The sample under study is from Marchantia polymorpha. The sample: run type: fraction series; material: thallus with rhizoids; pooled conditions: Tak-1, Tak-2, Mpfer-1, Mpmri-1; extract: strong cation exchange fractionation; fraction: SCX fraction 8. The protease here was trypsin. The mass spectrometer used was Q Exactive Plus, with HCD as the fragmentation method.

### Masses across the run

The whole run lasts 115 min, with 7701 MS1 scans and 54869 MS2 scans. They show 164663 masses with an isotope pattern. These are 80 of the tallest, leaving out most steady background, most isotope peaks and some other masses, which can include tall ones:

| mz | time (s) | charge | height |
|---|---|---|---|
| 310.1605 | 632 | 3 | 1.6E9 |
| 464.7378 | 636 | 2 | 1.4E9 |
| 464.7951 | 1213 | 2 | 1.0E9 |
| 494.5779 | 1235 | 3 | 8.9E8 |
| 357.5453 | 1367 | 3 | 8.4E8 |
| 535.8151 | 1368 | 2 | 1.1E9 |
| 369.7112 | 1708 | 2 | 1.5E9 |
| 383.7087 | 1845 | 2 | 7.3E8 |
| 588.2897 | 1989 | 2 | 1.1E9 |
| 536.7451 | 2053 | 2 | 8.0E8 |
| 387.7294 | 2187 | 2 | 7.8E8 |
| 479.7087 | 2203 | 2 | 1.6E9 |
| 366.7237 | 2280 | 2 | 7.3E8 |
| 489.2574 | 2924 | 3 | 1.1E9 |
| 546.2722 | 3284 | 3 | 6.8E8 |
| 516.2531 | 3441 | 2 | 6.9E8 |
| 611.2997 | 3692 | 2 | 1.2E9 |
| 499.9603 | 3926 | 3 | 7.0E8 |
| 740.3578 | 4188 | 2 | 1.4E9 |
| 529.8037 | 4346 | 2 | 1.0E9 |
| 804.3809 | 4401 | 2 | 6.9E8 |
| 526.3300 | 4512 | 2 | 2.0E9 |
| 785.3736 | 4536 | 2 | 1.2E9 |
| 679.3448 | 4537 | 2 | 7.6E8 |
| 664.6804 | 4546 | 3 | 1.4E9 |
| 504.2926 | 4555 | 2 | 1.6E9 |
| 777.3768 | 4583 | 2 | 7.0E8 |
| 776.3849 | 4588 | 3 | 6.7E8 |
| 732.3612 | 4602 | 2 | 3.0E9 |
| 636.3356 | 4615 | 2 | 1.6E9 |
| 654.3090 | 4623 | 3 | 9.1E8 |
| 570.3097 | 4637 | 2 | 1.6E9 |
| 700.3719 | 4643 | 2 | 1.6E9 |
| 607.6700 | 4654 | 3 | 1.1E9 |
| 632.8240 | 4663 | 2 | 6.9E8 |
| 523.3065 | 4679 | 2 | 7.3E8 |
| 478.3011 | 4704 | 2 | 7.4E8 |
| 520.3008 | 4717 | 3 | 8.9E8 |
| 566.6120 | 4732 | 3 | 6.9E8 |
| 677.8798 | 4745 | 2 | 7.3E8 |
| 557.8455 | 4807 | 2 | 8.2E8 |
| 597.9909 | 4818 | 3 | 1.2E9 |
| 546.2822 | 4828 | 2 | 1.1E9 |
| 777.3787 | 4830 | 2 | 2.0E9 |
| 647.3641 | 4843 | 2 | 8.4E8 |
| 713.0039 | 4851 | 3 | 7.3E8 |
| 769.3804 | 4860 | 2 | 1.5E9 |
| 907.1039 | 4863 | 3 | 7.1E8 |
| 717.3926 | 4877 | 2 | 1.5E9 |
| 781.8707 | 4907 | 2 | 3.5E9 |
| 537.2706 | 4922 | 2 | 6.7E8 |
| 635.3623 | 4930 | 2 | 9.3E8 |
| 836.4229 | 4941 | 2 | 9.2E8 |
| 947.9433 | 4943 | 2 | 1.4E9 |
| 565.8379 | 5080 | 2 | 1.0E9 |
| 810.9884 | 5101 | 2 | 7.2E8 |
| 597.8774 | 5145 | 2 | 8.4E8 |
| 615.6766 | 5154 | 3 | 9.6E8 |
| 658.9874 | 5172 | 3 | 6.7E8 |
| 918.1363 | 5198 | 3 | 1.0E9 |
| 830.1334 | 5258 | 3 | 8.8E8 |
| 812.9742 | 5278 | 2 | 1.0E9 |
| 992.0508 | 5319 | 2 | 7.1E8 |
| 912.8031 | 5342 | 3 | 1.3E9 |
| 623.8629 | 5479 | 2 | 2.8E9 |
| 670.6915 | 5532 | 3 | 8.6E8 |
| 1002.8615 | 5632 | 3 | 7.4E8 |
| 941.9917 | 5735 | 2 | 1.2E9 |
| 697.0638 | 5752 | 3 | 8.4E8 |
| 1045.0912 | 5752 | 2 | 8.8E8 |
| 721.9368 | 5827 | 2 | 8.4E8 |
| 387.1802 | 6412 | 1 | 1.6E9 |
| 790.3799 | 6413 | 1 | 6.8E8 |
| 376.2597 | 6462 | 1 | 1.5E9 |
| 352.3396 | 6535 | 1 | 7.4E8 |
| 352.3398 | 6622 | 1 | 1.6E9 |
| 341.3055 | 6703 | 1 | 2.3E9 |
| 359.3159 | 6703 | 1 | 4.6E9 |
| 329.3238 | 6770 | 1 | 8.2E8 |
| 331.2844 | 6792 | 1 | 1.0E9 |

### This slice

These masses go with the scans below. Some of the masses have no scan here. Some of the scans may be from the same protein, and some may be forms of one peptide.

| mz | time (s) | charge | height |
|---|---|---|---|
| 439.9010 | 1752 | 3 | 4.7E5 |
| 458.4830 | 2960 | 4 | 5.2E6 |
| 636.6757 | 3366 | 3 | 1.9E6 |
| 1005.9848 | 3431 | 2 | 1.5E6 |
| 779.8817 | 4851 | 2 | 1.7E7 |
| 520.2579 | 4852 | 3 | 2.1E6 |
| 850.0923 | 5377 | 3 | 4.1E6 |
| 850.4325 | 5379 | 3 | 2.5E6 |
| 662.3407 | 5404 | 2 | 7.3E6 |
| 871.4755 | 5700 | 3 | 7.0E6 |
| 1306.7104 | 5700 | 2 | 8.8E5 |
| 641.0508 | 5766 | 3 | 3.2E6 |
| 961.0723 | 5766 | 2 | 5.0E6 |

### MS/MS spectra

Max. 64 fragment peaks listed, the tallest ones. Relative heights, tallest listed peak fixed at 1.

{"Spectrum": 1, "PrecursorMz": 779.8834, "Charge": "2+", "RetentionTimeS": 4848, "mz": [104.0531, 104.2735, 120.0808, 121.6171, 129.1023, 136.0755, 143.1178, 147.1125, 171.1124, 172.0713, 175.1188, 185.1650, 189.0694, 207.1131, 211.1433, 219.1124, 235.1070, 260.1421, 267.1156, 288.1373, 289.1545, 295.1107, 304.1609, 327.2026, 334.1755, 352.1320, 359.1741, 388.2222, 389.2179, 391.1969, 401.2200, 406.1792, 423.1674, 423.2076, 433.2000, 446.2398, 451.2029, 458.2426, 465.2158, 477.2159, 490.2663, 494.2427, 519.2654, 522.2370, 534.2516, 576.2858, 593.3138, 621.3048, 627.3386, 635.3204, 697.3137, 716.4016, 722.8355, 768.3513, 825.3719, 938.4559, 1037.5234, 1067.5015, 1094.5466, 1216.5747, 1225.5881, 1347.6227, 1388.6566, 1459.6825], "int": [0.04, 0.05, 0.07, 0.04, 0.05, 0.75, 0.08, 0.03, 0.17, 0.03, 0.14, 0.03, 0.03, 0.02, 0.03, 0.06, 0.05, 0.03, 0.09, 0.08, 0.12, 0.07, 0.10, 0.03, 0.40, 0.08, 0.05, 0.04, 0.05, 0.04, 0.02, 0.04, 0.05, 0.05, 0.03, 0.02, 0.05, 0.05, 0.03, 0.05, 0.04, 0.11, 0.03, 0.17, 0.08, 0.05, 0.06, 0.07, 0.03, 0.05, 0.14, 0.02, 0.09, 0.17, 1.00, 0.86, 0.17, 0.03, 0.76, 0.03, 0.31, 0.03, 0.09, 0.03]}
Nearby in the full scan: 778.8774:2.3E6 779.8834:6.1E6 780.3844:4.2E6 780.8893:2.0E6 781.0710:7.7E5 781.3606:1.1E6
Matched peaks: y1 = 175.1188, y2 = 304.1609, y3 = 433.2000, y4 = 534.2516, y5 = 697.3137, y6 = 768.3513, y7 = 825.3719, y8 = 938.4559, y9 = 1037.5234, y9^2 = 519.2654, y10 = 1094.5466, y11 = 1225.5881, y12 = 1388.6566, y13 = 1459.6825, b2 = 171.1124, b3 = 334.1755, b4 = 465.2158, b5 = 522.2370, b6 = 621.3048, a2 = 143.1178, a5 = 494.2427, a6 = 593.3138, int MG = 189.0694, int AY-CO = 207.1131, int AY = 235.1070, int YM-CO = 267.1156, int MGV = 288.1373, int YM = 295.1107, int GVLG = 327.2026, int YMG = 352.1320, int MGVL = 401.2200, int AYMG = 423.1674, int YMGV = 451.2029, Imm-M = 104.0531, Imm-Y = 136.0755
Sequence: VAYMGVLGAYTEER - 99%
Protein: Probable quinone oxidoreductase (AXG93_291s1070, A0A176VJ64)

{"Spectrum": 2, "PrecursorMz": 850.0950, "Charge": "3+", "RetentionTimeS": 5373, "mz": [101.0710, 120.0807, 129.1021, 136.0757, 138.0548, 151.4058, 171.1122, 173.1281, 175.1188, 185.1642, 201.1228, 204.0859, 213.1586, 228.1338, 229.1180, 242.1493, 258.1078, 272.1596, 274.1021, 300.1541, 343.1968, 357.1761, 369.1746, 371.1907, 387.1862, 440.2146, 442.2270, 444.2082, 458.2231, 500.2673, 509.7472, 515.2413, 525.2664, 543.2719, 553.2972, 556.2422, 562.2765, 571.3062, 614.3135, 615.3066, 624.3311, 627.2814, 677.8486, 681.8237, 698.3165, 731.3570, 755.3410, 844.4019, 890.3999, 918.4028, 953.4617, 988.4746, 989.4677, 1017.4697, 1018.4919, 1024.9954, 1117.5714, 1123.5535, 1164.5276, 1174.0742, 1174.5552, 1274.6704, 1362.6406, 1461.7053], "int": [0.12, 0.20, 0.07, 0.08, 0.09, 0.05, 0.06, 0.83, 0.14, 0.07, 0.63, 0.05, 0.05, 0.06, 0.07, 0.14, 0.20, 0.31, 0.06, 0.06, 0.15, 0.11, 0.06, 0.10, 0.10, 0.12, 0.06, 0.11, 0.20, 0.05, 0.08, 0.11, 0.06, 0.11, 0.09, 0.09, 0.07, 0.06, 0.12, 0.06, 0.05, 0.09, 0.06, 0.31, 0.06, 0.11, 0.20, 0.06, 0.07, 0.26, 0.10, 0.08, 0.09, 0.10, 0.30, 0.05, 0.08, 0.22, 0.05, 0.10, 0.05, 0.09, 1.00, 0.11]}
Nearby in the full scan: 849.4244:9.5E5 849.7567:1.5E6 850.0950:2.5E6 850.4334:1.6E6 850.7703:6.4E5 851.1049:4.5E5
Matched peaks: y1 = 175.1188, y4 = 556.2422, y5 = 627.2814, y6 = 698.3165, y7 = 755.3410, y8 = 918.4028, y9 = 1017.4697, y12 = 1362.6406, y12^2 = 681.8237, y13 = 1461.7053, y13^2 = 731.3570, y18^2 = 988.4746, b2 = 201.1228, b3 = 272.1596, b4 = 343.1968, b5 = 458.2231, b6 = 571.3062, b9 = 844.4019, b5-H2O = 440.2146, b6-H2O = 553.2972, b7-H2O = 624.3311, a2 = 173.1281, int VA = 171.1122, int QV = 228.1338, int DI = 229.1180, int LQ = 242.1493, int AAD = 258.1078, int ASD = 274.1021, int ADI = 300.1541, int DLQ = 357.1761, int AADI = 371.1907, int DIAS = 387.1862, int SDLQ = 444.2082, Imm-Q = 101.0710, Imm-F = 120.0807, Imm-Y = 136.0757
Sequence: TVAADIASDLQVPTFVYGAAHEDR selected as M+2 - 99%
Protein: glutamate formimidoyltransferase (Mp_3g09890, A0AAF6AZ71)

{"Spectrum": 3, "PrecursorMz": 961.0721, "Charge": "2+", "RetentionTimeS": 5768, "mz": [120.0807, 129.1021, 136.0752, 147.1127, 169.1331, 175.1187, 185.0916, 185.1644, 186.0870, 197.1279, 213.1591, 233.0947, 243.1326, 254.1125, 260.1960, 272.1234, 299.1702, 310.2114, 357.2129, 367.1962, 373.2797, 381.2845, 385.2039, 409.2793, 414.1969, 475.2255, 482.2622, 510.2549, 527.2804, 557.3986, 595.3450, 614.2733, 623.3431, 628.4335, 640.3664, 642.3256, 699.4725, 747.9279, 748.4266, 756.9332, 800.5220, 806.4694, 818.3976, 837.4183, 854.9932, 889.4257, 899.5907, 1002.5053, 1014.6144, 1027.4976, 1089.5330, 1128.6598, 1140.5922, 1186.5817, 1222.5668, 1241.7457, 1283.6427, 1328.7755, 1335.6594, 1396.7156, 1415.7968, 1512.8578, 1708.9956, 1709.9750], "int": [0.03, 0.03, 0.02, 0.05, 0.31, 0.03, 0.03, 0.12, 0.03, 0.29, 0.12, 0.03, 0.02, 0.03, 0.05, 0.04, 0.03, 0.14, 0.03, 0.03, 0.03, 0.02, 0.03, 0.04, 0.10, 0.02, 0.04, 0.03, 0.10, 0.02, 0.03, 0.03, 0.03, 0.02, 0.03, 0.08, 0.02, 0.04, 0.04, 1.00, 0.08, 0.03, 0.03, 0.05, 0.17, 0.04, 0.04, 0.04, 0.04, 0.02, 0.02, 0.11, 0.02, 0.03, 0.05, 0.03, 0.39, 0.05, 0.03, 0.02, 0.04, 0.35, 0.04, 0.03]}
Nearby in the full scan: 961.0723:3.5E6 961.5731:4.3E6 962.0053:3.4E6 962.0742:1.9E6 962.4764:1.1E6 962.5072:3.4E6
Matched peaks: y1 = 147.1127, y2 = 260.1960, y3 = 373.2797, y5 = 557.3986, y6 = 628.4335, y7 = 699.4725, y8 = 800.5220, y9 = 899.5907, y10 = 1014.6144, y11 = 1128.6598, y12 = 1241.7457, y13 = 1328.7755, y14 = 1415.7968, y15 = 1512.8578, y15^2 = 756.9332, y16^2 = 806.4694, y17^2 = 854.9932, b2 = 213.1591, b3 = 310.2114, b4 = 409.2793, y1-H2O = 129.1021, y15-H2O^2 = 747.9279, y15-NH3^2 = 748.4266, a2 = 185.1644, a4 = 381.2845, int VP-CO = 169.1331, int PS = 185.0916, int VP = 197.1279, int PSS-H2O = 254.1125, int PSS = 272.1234, int PSSI = 385.2039, int PSSIND = 614.2733
Sequence: LVPVPSSINDVTAAALLLK - 99%
Protein: Probable quinone oxidoreductase (AXG93_291s1070, A0A176VJ64)
Probable second peptide in the scan: NALDLLPPSPMVLDNWK, 2+, precursor 962.01. Ions: b2 = 186.0870, b3 = 299.1702, b4 = 414.1969, b5 = 527.2804, b6 = 640.3664, y8 = 1002.5053, y9 = 1089.5330, y10 = 1186.5817, y11 = 1283.6427, y12 = 1396.7156

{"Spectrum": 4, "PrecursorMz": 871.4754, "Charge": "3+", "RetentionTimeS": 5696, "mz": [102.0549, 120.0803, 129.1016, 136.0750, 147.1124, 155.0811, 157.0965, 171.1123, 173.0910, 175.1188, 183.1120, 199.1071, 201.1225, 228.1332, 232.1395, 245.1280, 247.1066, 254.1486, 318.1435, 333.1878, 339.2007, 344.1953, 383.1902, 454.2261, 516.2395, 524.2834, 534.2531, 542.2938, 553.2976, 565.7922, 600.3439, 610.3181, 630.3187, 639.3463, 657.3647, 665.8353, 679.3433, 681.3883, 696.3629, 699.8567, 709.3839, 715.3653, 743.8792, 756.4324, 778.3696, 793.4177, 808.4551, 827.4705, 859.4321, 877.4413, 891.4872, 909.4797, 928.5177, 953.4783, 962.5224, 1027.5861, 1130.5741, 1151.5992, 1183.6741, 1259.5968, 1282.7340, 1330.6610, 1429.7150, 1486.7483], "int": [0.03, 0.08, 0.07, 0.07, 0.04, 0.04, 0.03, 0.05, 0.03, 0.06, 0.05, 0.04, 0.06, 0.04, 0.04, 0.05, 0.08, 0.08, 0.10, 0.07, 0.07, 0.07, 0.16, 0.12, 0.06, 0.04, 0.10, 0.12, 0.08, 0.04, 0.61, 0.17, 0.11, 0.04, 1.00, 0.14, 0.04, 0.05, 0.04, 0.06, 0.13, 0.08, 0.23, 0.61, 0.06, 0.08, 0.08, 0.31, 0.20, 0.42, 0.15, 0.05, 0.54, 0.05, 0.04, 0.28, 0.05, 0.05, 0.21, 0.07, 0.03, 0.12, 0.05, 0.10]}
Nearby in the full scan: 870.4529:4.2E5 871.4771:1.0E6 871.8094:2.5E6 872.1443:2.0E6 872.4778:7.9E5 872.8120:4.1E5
Matched peaks: y1 = 175.1188, y2 = 232.1395, y3 = 333.1878, y6 = 600.3439, y7 = 657.3647, y8 = 756.4324, y9 = 827.4705, y10 = 928.5177, y11 = 1027.5861, y13 = 1183.6741, y14 = 1282.7340, b5 = 534.2531, b7 = 778.3696, b8 = 877.4413, b11 = 1130.5741, b13 = 1330.6610, b15 = 1486.7483, b2-H2O = 247.1066, b3-H2O = 318.1435, b5-H2O = 516.2395, b8-H2O = 859.4321, int GV-CO = 129.1016, int PG = 155.0811, int GV = 157.0965, int AV = 171.1123, int TA = 173.0910, int VT-H2O = 183.1120, int PT = 199.1071, int VT = 201.1225, int AVG = 228.1332, int PF = 245.1280, int VPG = 254.1486, int PFV = 344.1953, int PGVE = 383.1902, int PGVEA = 454.2261, int PTPFV = 542.2938, int PGVEAV = 553.2976, int PTPFVP = 639.3463, Imm-E = 102.0549, Imm-F = 120.0803, Imm-Y = 136.0750
Sequence: YTAPTPFVPGVEAVGVVTAVGPGLTGR - 99%
Protein: Probable quinone oxidoreductase (AXG93_291s1070, A0A176VJ64)

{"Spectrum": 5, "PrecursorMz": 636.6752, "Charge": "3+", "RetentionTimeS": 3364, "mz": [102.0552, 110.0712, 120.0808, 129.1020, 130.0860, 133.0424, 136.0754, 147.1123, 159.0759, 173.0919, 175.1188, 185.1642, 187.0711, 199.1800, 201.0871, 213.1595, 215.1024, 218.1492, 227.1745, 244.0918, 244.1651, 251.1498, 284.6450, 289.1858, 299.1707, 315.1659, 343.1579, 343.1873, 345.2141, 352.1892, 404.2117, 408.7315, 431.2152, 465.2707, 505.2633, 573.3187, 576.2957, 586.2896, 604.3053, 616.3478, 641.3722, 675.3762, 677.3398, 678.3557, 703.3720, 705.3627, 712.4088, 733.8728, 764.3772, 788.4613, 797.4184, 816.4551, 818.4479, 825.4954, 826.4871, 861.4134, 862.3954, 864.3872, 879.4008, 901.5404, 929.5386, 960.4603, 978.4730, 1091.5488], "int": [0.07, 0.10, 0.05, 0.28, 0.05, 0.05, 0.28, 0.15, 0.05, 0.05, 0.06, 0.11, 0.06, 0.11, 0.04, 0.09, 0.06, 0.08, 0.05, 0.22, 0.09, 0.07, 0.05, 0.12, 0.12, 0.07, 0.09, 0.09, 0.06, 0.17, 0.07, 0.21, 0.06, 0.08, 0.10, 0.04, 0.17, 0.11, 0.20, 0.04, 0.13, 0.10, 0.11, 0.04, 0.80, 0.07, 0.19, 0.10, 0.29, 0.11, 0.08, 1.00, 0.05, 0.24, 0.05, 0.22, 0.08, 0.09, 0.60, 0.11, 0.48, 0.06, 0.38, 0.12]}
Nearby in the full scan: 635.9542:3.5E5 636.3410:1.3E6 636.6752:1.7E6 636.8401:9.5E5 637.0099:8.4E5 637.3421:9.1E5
Matched peaks: y1 = 147.1123, y2 = 218.1492, y3 = 289.1858, y4 = 404.2117, y5 = 505.2633, y6 = 576.2957, y7 = 677.3398, y8 = 764.3772, y9 = 879.4008, y10 = 978.4730, y11 = 1091.5488, b6 = 604.3053, b7 = 703.3720, b7^2 = 352.1892, b8 = 816.4551, b8^2 = 408.7315, b9 = 929.5386, b9^2 = 465.2707, y1-H2O = 129.1020, y1-NH3 = 130.0860, y10-H2O = 960.4603, b6-H2O = 586.2896, b7-H2O^2 = 343.1873, a7 = 675.3762, a8 = 788.4613, a9 = 901.5404, int TG = 159.0759, int TA = 173.0919, int VL-CO = 185.1642, int DA = 187.0711, int LI-CO = 199.1800, int VL = 213.1595, int VD = 215.1024, int LI = 227.1745
Sequence: RTTGSTVLIVDSTATDAAK selected as M+1 - 99%
Protein: Probable quinone oxidoreductase (AXG93_291s1070, A0A176VJ64)

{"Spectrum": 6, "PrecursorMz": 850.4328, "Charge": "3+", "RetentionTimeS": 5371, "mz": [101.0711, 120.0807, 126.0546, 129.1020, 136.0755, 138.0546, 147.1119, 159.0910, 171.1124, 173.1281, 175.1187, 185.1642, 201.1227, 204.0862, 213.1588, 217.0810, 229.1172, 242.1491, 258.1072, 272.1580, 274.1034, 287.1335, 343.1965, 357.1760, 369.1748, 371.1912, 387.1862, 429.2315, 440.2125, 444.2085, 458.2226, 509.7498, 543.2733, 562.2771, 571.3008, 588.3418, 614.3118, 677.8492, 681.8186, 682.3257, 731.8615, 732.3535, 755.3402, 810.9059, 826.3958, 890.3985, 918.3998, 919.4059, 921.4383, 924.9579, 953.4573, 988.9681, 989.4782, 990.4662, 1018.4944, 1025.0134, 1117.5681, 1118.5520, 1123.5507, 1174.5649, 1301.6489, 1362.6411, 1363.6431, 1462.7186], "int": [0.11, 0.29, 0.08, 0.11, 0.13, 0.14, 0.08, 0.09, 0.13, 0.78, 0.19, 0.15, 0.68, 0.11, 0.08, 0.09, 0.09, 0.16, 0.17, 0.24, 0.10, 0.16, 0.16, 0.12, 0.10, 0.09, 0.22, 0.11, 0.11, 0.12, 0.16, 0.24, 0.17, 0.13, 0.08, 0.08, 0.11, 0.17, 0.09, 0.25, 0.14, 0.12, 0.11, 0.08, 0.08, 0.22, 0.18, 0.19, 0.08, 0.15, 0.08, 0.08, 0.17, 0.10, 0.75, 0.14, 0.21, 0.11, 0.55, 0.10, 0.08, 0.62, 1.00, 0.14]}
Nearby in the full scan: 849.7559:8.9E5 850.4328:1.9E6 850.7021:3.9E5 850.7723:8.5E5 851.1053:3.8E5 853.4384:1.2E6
Matched peaks: y1 = 175.1187, y7 = 755.3402, y8 = 918.3998, y12 = 1362.6411, y12^2 = 681.8186, b2 = 201.1227, b3 = 272.1580, b4 = 343.1965, b5 = 458.2226, b6 = 571.3008, b5-H2O = 440.2125, b9-H2O = 826.3958, a2 = 173.1281, int VAA = 242.1491, int AAD = 258.1072, int ASD = 274.1034, int DLQ = 357.1760, int AADI = 371.1912, int SDLQ = 444.2085, Imm-Q = 101.0711, Imm-F = 120.0807, Imm-Y = 136.0755, y12^2 13C = 682.3257, y8 13C = 919.4059, y12 13C = 1363.6431
Sequence: TVAADIASDLQVPTFVYGAAHEDR selected as M+3 - 55%; or TVAADIASDLQ[+0.9840]VPTFVYGAAHEDR selected as M+2 - 30%
Protein: glutamate formimidoyltransferase (Mp_3g09890, A0AAF6AZ71)
Probable second peptide in the scan: LGSEITVVEFGDAIVPSMDGEVRK, 3+, precursor 850.10. Ions: y1 = 147.1119, b2 = 171.1124, b4 = 387.1862, y5 = 588.3418, y8 = 921.4383, y9 = 1018.4944, y10 = 1117.5681

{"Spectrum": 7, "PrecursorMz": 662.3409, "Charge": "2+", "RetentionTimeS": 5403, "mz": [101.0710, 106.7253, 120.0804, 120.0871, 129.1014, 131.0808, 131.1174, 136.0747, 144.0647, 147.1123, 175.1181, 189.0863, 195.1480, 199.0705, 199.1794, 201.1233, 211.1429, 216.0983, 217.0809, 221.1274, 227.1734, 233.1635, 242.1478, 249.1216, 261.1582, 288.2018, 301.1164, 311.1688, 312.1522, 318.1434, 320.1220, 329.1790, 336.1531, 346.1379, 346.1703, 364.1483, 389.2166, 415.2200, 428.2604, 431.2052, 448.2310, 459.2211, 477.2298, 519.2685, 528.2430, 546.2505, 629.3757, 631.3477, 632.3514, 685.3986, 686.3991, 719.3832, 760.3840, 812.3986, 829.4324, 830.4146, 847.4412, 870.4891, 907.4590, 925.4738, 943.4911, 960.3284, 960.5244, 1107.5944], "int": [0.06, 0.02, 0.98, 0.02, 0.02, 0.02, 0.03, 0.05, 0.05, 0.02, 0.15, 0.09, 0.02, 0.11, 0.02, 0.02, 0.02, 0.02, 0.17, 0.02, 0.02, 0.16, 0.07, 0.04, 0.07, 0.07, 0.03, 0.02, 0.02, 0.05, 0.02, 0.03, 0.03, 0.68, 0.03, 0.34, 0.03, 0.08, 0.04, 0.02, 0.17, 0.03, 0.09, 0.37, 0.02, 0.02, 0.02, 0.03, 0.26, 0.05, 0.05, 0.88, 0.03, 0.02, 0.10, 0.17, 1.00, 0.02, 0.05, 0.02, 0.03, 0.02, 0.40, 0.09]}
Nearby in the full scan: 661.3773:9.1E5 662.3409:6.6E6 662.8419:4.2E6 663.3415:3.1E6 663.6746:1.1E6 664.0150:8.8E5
Matched peaks: y1 = 175.1181, y2 = 288.2018, y3 = 448.2310, y4 = 519.2685, y5 = 632.3514, y6 = 719.3832, y7 = 847.4412, y8 = 960.5244, y9 = 1107.5944, b2 = 217.0809, b3 = 364.1483, b4 = 477.2298, y3-NH3 = 431.2052, y7-H2O = 829.4324, y7-NH3 = 830.4146, y7-H2O^2 = 415.2200, y8-NH3 = 943.4911, b2-H2O = 199.0705, b3-H2O = 346.1379, b4-H2O = 459.2211, a2 = 189.0863, a3 = 336.1531, int SL = 201.1233, int QS = 216.0983, int TF-CO = 221.1274, int FL-CO = 233.1635, int LQ = 242.1478, int TF = 249.1216, int FL = 261.1582, int LQS-H2O = 311.1688, int LQS = 329.1790, int FLQ = 389.2166, Imm-Q = 101.0710, Imm-F = 120.0804
Sequence: DTFLQSLAC[+57.0215]LR - 99%
Protein: Probable quinone oxidoreductase (AXG93_291s1070, A0A176VJ64)

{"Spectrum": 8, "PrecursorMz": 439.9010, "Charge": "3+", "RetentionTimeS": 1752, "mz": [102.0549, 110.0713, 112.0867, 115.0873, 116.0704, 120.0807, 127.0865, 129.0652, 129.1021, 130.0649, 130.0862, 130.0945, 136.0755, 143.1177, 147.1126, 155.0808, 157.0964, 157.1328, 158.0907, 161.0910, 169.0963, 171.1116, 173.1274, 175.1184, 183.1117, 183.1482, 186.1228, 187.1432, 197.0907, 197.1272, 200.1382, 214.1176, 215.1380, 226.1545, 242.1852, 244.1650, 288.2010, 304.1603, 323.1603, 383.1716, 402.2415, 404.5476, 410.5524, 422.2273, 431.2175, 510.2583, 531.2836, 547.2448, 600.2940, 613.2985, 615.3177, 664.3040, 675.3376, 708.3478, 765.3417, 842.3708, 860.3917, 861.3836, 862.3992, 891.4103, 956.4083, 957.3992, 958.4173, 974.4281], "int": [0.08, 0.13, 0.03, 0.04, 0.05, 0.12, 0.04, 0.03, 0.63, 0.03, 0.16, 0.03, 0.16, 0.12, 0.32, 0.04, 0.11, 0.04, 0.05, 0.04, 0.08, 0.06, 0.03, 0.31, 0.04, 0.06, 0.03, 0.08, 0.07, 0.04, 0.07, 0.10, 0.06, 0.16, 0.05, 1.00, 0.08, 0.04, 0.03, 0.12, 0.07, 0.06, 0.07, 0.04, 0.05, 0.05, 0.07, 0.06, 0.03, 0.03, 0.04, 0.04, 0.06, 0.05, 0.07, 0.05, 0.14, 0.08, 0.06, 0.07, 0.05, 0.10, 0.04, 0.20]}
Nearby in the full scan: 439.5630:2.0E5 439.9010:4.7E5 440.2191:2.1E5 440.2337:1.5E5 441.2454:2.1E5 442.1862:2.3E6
Matched peaks: y1 = 175.1184, y2 = 288.2010, y3 = 402.2415, y4 = 531.2836, y6 = 675.3376, y8 = 891.4103, y9^2 = 510.2583, y11^2 = 615.3177, y11^3 = 410.5524, y1-NH3 = 158.0907, y5-H2O = 600.2940, a2 = 157.0964, Imm-E = 102.0549, Imm-R-NH3 = 112.0867
Sequence: SPLKTDGSENLR selected as M+1 - 90%
Protein: DNA-repair protein Xrcc1 N-terminal domain-containing protein (Mp_5g13240, A0AAF6BHW3)

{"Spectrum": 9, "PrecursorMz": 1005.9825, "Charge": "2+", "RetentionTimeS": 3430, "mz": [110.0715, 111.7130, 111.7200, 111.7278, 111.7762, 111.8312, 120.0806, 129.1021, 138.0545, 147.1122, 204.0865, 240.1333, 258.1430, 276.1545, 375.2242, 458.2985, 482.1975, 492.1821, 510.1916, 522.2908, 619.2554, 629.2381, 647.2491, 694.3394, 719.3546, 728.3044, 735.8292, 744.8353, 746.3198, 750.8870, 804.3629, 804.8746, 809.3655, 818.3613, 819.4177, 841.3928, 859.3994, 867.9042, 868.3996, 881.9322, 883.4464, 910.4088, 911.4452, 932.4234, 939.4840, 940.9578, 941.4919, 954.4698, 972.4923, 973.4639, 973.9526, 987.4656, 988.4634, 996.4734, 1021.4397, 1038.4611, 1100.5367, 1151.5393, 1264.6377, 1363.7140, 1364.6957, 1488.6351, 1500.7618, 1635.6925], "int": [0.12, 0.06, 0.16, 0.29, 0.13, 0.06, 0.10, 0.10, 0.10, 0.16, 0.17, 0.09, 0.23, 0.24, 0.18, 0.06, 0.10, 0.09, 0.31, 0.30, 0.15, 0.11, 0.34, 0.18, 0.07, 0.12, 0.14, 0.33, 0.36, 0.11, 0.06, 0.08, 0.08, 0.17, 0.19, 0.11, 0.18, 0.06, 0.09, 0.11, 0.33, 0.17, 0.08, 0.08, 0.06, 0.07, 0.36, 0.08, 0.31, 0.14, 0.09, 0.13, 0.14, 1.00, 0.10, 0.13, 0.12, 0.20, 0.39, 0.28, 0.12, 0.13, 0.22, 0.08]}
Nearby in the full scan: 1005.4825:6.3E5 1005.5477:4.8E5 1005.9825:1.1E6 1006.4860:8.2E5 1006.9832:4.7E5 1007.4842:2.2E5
Matched peaks: y1 = 147.1122, y2 = 276.1545, y3 = 375.2242, y4 = 522.2908, y6 = 694.3394, y8 = 910.4088, y9 = 1038.4611, y10 = 1151.5393, y11 = 1264.6377, y12 = 1363.7140, y13 = 1500.7618, y13^2 = 750.8870, y14^2 = 819.4177, y16^2 = 883.4464, y17^2 = 940.9578, b5 = 510.1916, b6 = 647.2491, b7 = 746.3198, b8 = 859.3994, b9 = 972.4923, b10 = 1100.5367, b14^2 = 744.8353, b15^2 = 818.3613, b16^2 = 867.9042, b17^2 = 932.4234, y1-H2O = 129.1021, y2-H2O = 258.1430, y9-NH3 = 1021.4397, b5-H2O = 492.1821, b6-H2O = 629.2381, b7-H2O = 728.3044, b8-H2O = 841.3928, b9-H2O = 954.4698, b14-H2O^2 = 735.8292, b15-H2O^2 = 809.3655, a5 = 482.1975, a6 = 619.2554, parent-H2O^2 = 996.4734, Imm-H = 110.0715, Imm-F = 120.0806, b16^2 13C = 868.3996
Sequence: EDGAHHVLIQSEGDFVEK selected as M+1 - 99%
Protein: Probable quinone oxidoreductase (AXG93_291s1070, A0A176VJ64)

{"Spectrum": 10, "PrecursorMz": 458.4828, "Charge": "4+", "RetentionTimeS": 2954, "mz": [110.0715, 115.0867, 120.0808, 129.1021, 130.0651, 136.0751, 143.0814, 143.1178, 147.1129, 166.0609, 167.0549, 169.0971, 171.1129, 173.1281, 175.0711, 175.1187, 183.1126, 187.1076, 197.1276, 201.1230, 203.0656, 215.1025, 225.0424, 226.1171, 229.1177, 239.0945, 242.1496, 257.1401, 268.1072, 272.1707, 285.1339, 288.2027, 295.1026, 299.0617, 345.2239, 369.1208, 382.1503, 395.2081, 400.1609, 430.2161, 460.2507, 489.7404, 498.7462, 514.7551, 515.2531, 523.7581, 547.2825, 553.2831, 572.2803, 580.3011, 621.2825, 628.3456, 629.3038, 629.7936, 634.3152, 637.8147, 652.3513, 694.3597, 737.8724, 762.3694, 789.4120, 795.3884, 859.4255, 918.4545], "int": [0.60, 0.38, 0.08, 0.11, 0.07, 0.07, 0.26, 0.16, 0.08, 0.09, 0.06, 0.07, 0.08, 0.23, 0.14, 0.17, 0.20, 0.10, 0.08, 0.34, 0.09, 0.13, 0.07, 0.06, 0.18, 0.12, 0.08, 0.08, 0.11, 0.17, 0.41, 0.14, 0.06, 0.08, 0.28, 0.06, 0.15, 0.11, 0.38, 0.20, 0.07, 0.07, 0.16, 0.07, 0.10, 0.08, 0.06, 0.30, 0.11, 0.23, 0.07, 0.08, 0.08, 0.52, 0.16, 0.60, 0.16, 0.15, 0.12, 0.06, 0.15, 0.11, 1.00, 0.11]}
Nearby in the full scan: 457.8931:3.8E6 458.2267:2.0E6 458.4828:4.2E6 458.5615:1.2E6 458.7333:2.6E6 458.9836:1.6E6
Matched peaks: y1 = 175.1187, y2 = 272.1707, y5 = 553.2831, y6 = 652.3513, y7 = 789.4120, y7^2 = 395.2081, y8 = 918.4545, y9^2 = 523.7581, y10^2 = 580.3011, y11^2 = 637.8147, y12^2 = 694.3597, y13^2 = 737.8724, y14^2 = 795.3884, b2 = 143.0814, b3 = 242.1496, y9-H2O^2 = 514.7551, y11-NH3^2 = 629.3038, a2 = 115.0867, Imm-H = 110.0715
Sequence: AAVDSIDLQEHVGSHPR - 99%
Protein: glutamate formimidoyltransferase (Mp_3g09890, A0AAF6AZ71)

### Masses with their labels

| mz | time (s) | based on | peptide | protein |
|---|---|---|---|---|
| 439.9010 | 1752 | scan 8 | SPLKTDGSENLR selected as M+1 | DNA-repair protein Xrcc1 N-terminal domain-containing protein (A0AAF6BHW3) |
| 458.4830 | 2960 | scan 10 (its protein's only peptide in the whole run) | AAVDSIDLQEHVGSHPR | glutamate formimidoyltransferase (A0AAF6AZ71) (rests on one peptide) |
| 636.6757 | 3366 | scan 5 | RTTGSTVLIVDSTATDAAK selected as M+1 | Probable quinone oxidoreductase (A0A176VJ64) |
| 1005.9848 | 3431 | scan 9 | EDGAHHVLIQSEGDFVEK selected as M+1 | Probable quinone oxidoreductase (A0A176VJ64) |
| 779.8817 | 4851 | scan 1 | VAYMGVLGAYTEER | Probable quinone oxidoreductase (A0A176VJ64) |
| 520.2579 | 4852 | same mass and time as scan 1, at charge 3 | VAYMGVLGAYTEER | Probable quinone oxidoreductase (A0A176VJ64) |
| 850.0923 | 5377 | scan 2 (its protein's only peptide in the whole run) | TVAADIASDLQVPTFVYGAAHEDR selected as M+2 | glutamate formimidoyltransferase (A0AAF6AZ71) (rests on one peptide) |
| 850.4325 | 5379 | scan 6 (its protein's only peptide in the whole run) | TVAADIASDLQVPTFVYGAAHEDR selected as M+3 (uncertain) | glutamate formimidoyltransferase (A0AAF6AZ71) (rests on one peptide) |
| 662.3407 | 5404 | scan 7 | DTFLQSLAC[+57.0215]LR | Probable quinone oxidoreductase (A0A176VJ64) |
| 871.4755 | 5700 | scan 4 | YTAPTPFVPGVEAVGVVTAVGPGLTGR | Probable quinone oxidoreductase (A0A176VJ64) |
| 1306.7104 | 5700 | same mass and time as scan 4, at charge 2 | YTAPTPFVPGVEAVGVVTAVGPGLTGR | Probable quinone oxidoreductase (A0A176VJ64) |
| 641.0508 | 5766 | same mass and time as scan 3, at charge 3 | LVPVPSSINDVTAAALLLK | Probable quinone oxidoreductase (A0A176VJ64) |
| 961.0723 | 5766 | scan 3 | LVPVPSSINDVTAAALLLK | Probable quinone oxidoreductase (A0A176VJ64) |

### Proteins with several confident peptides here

- Scans 1, 3, 4, 5, 7 and 9: 6 peptides of Probable quinone oxidoreductase (AXG93_291s1070, A0A176VJ64). These scans cover residues 118-144, 150-163, 170-188, 247-264, 284-294 and 379-397 of its 398 residues.
- Scans 2, 6 and 10: 2 peptides of glutamate formimidoyltransferase (Mp_3g09890, A0AAF6AZ71). These scans cover residues 245-261 and 287-310 of its 466 residues.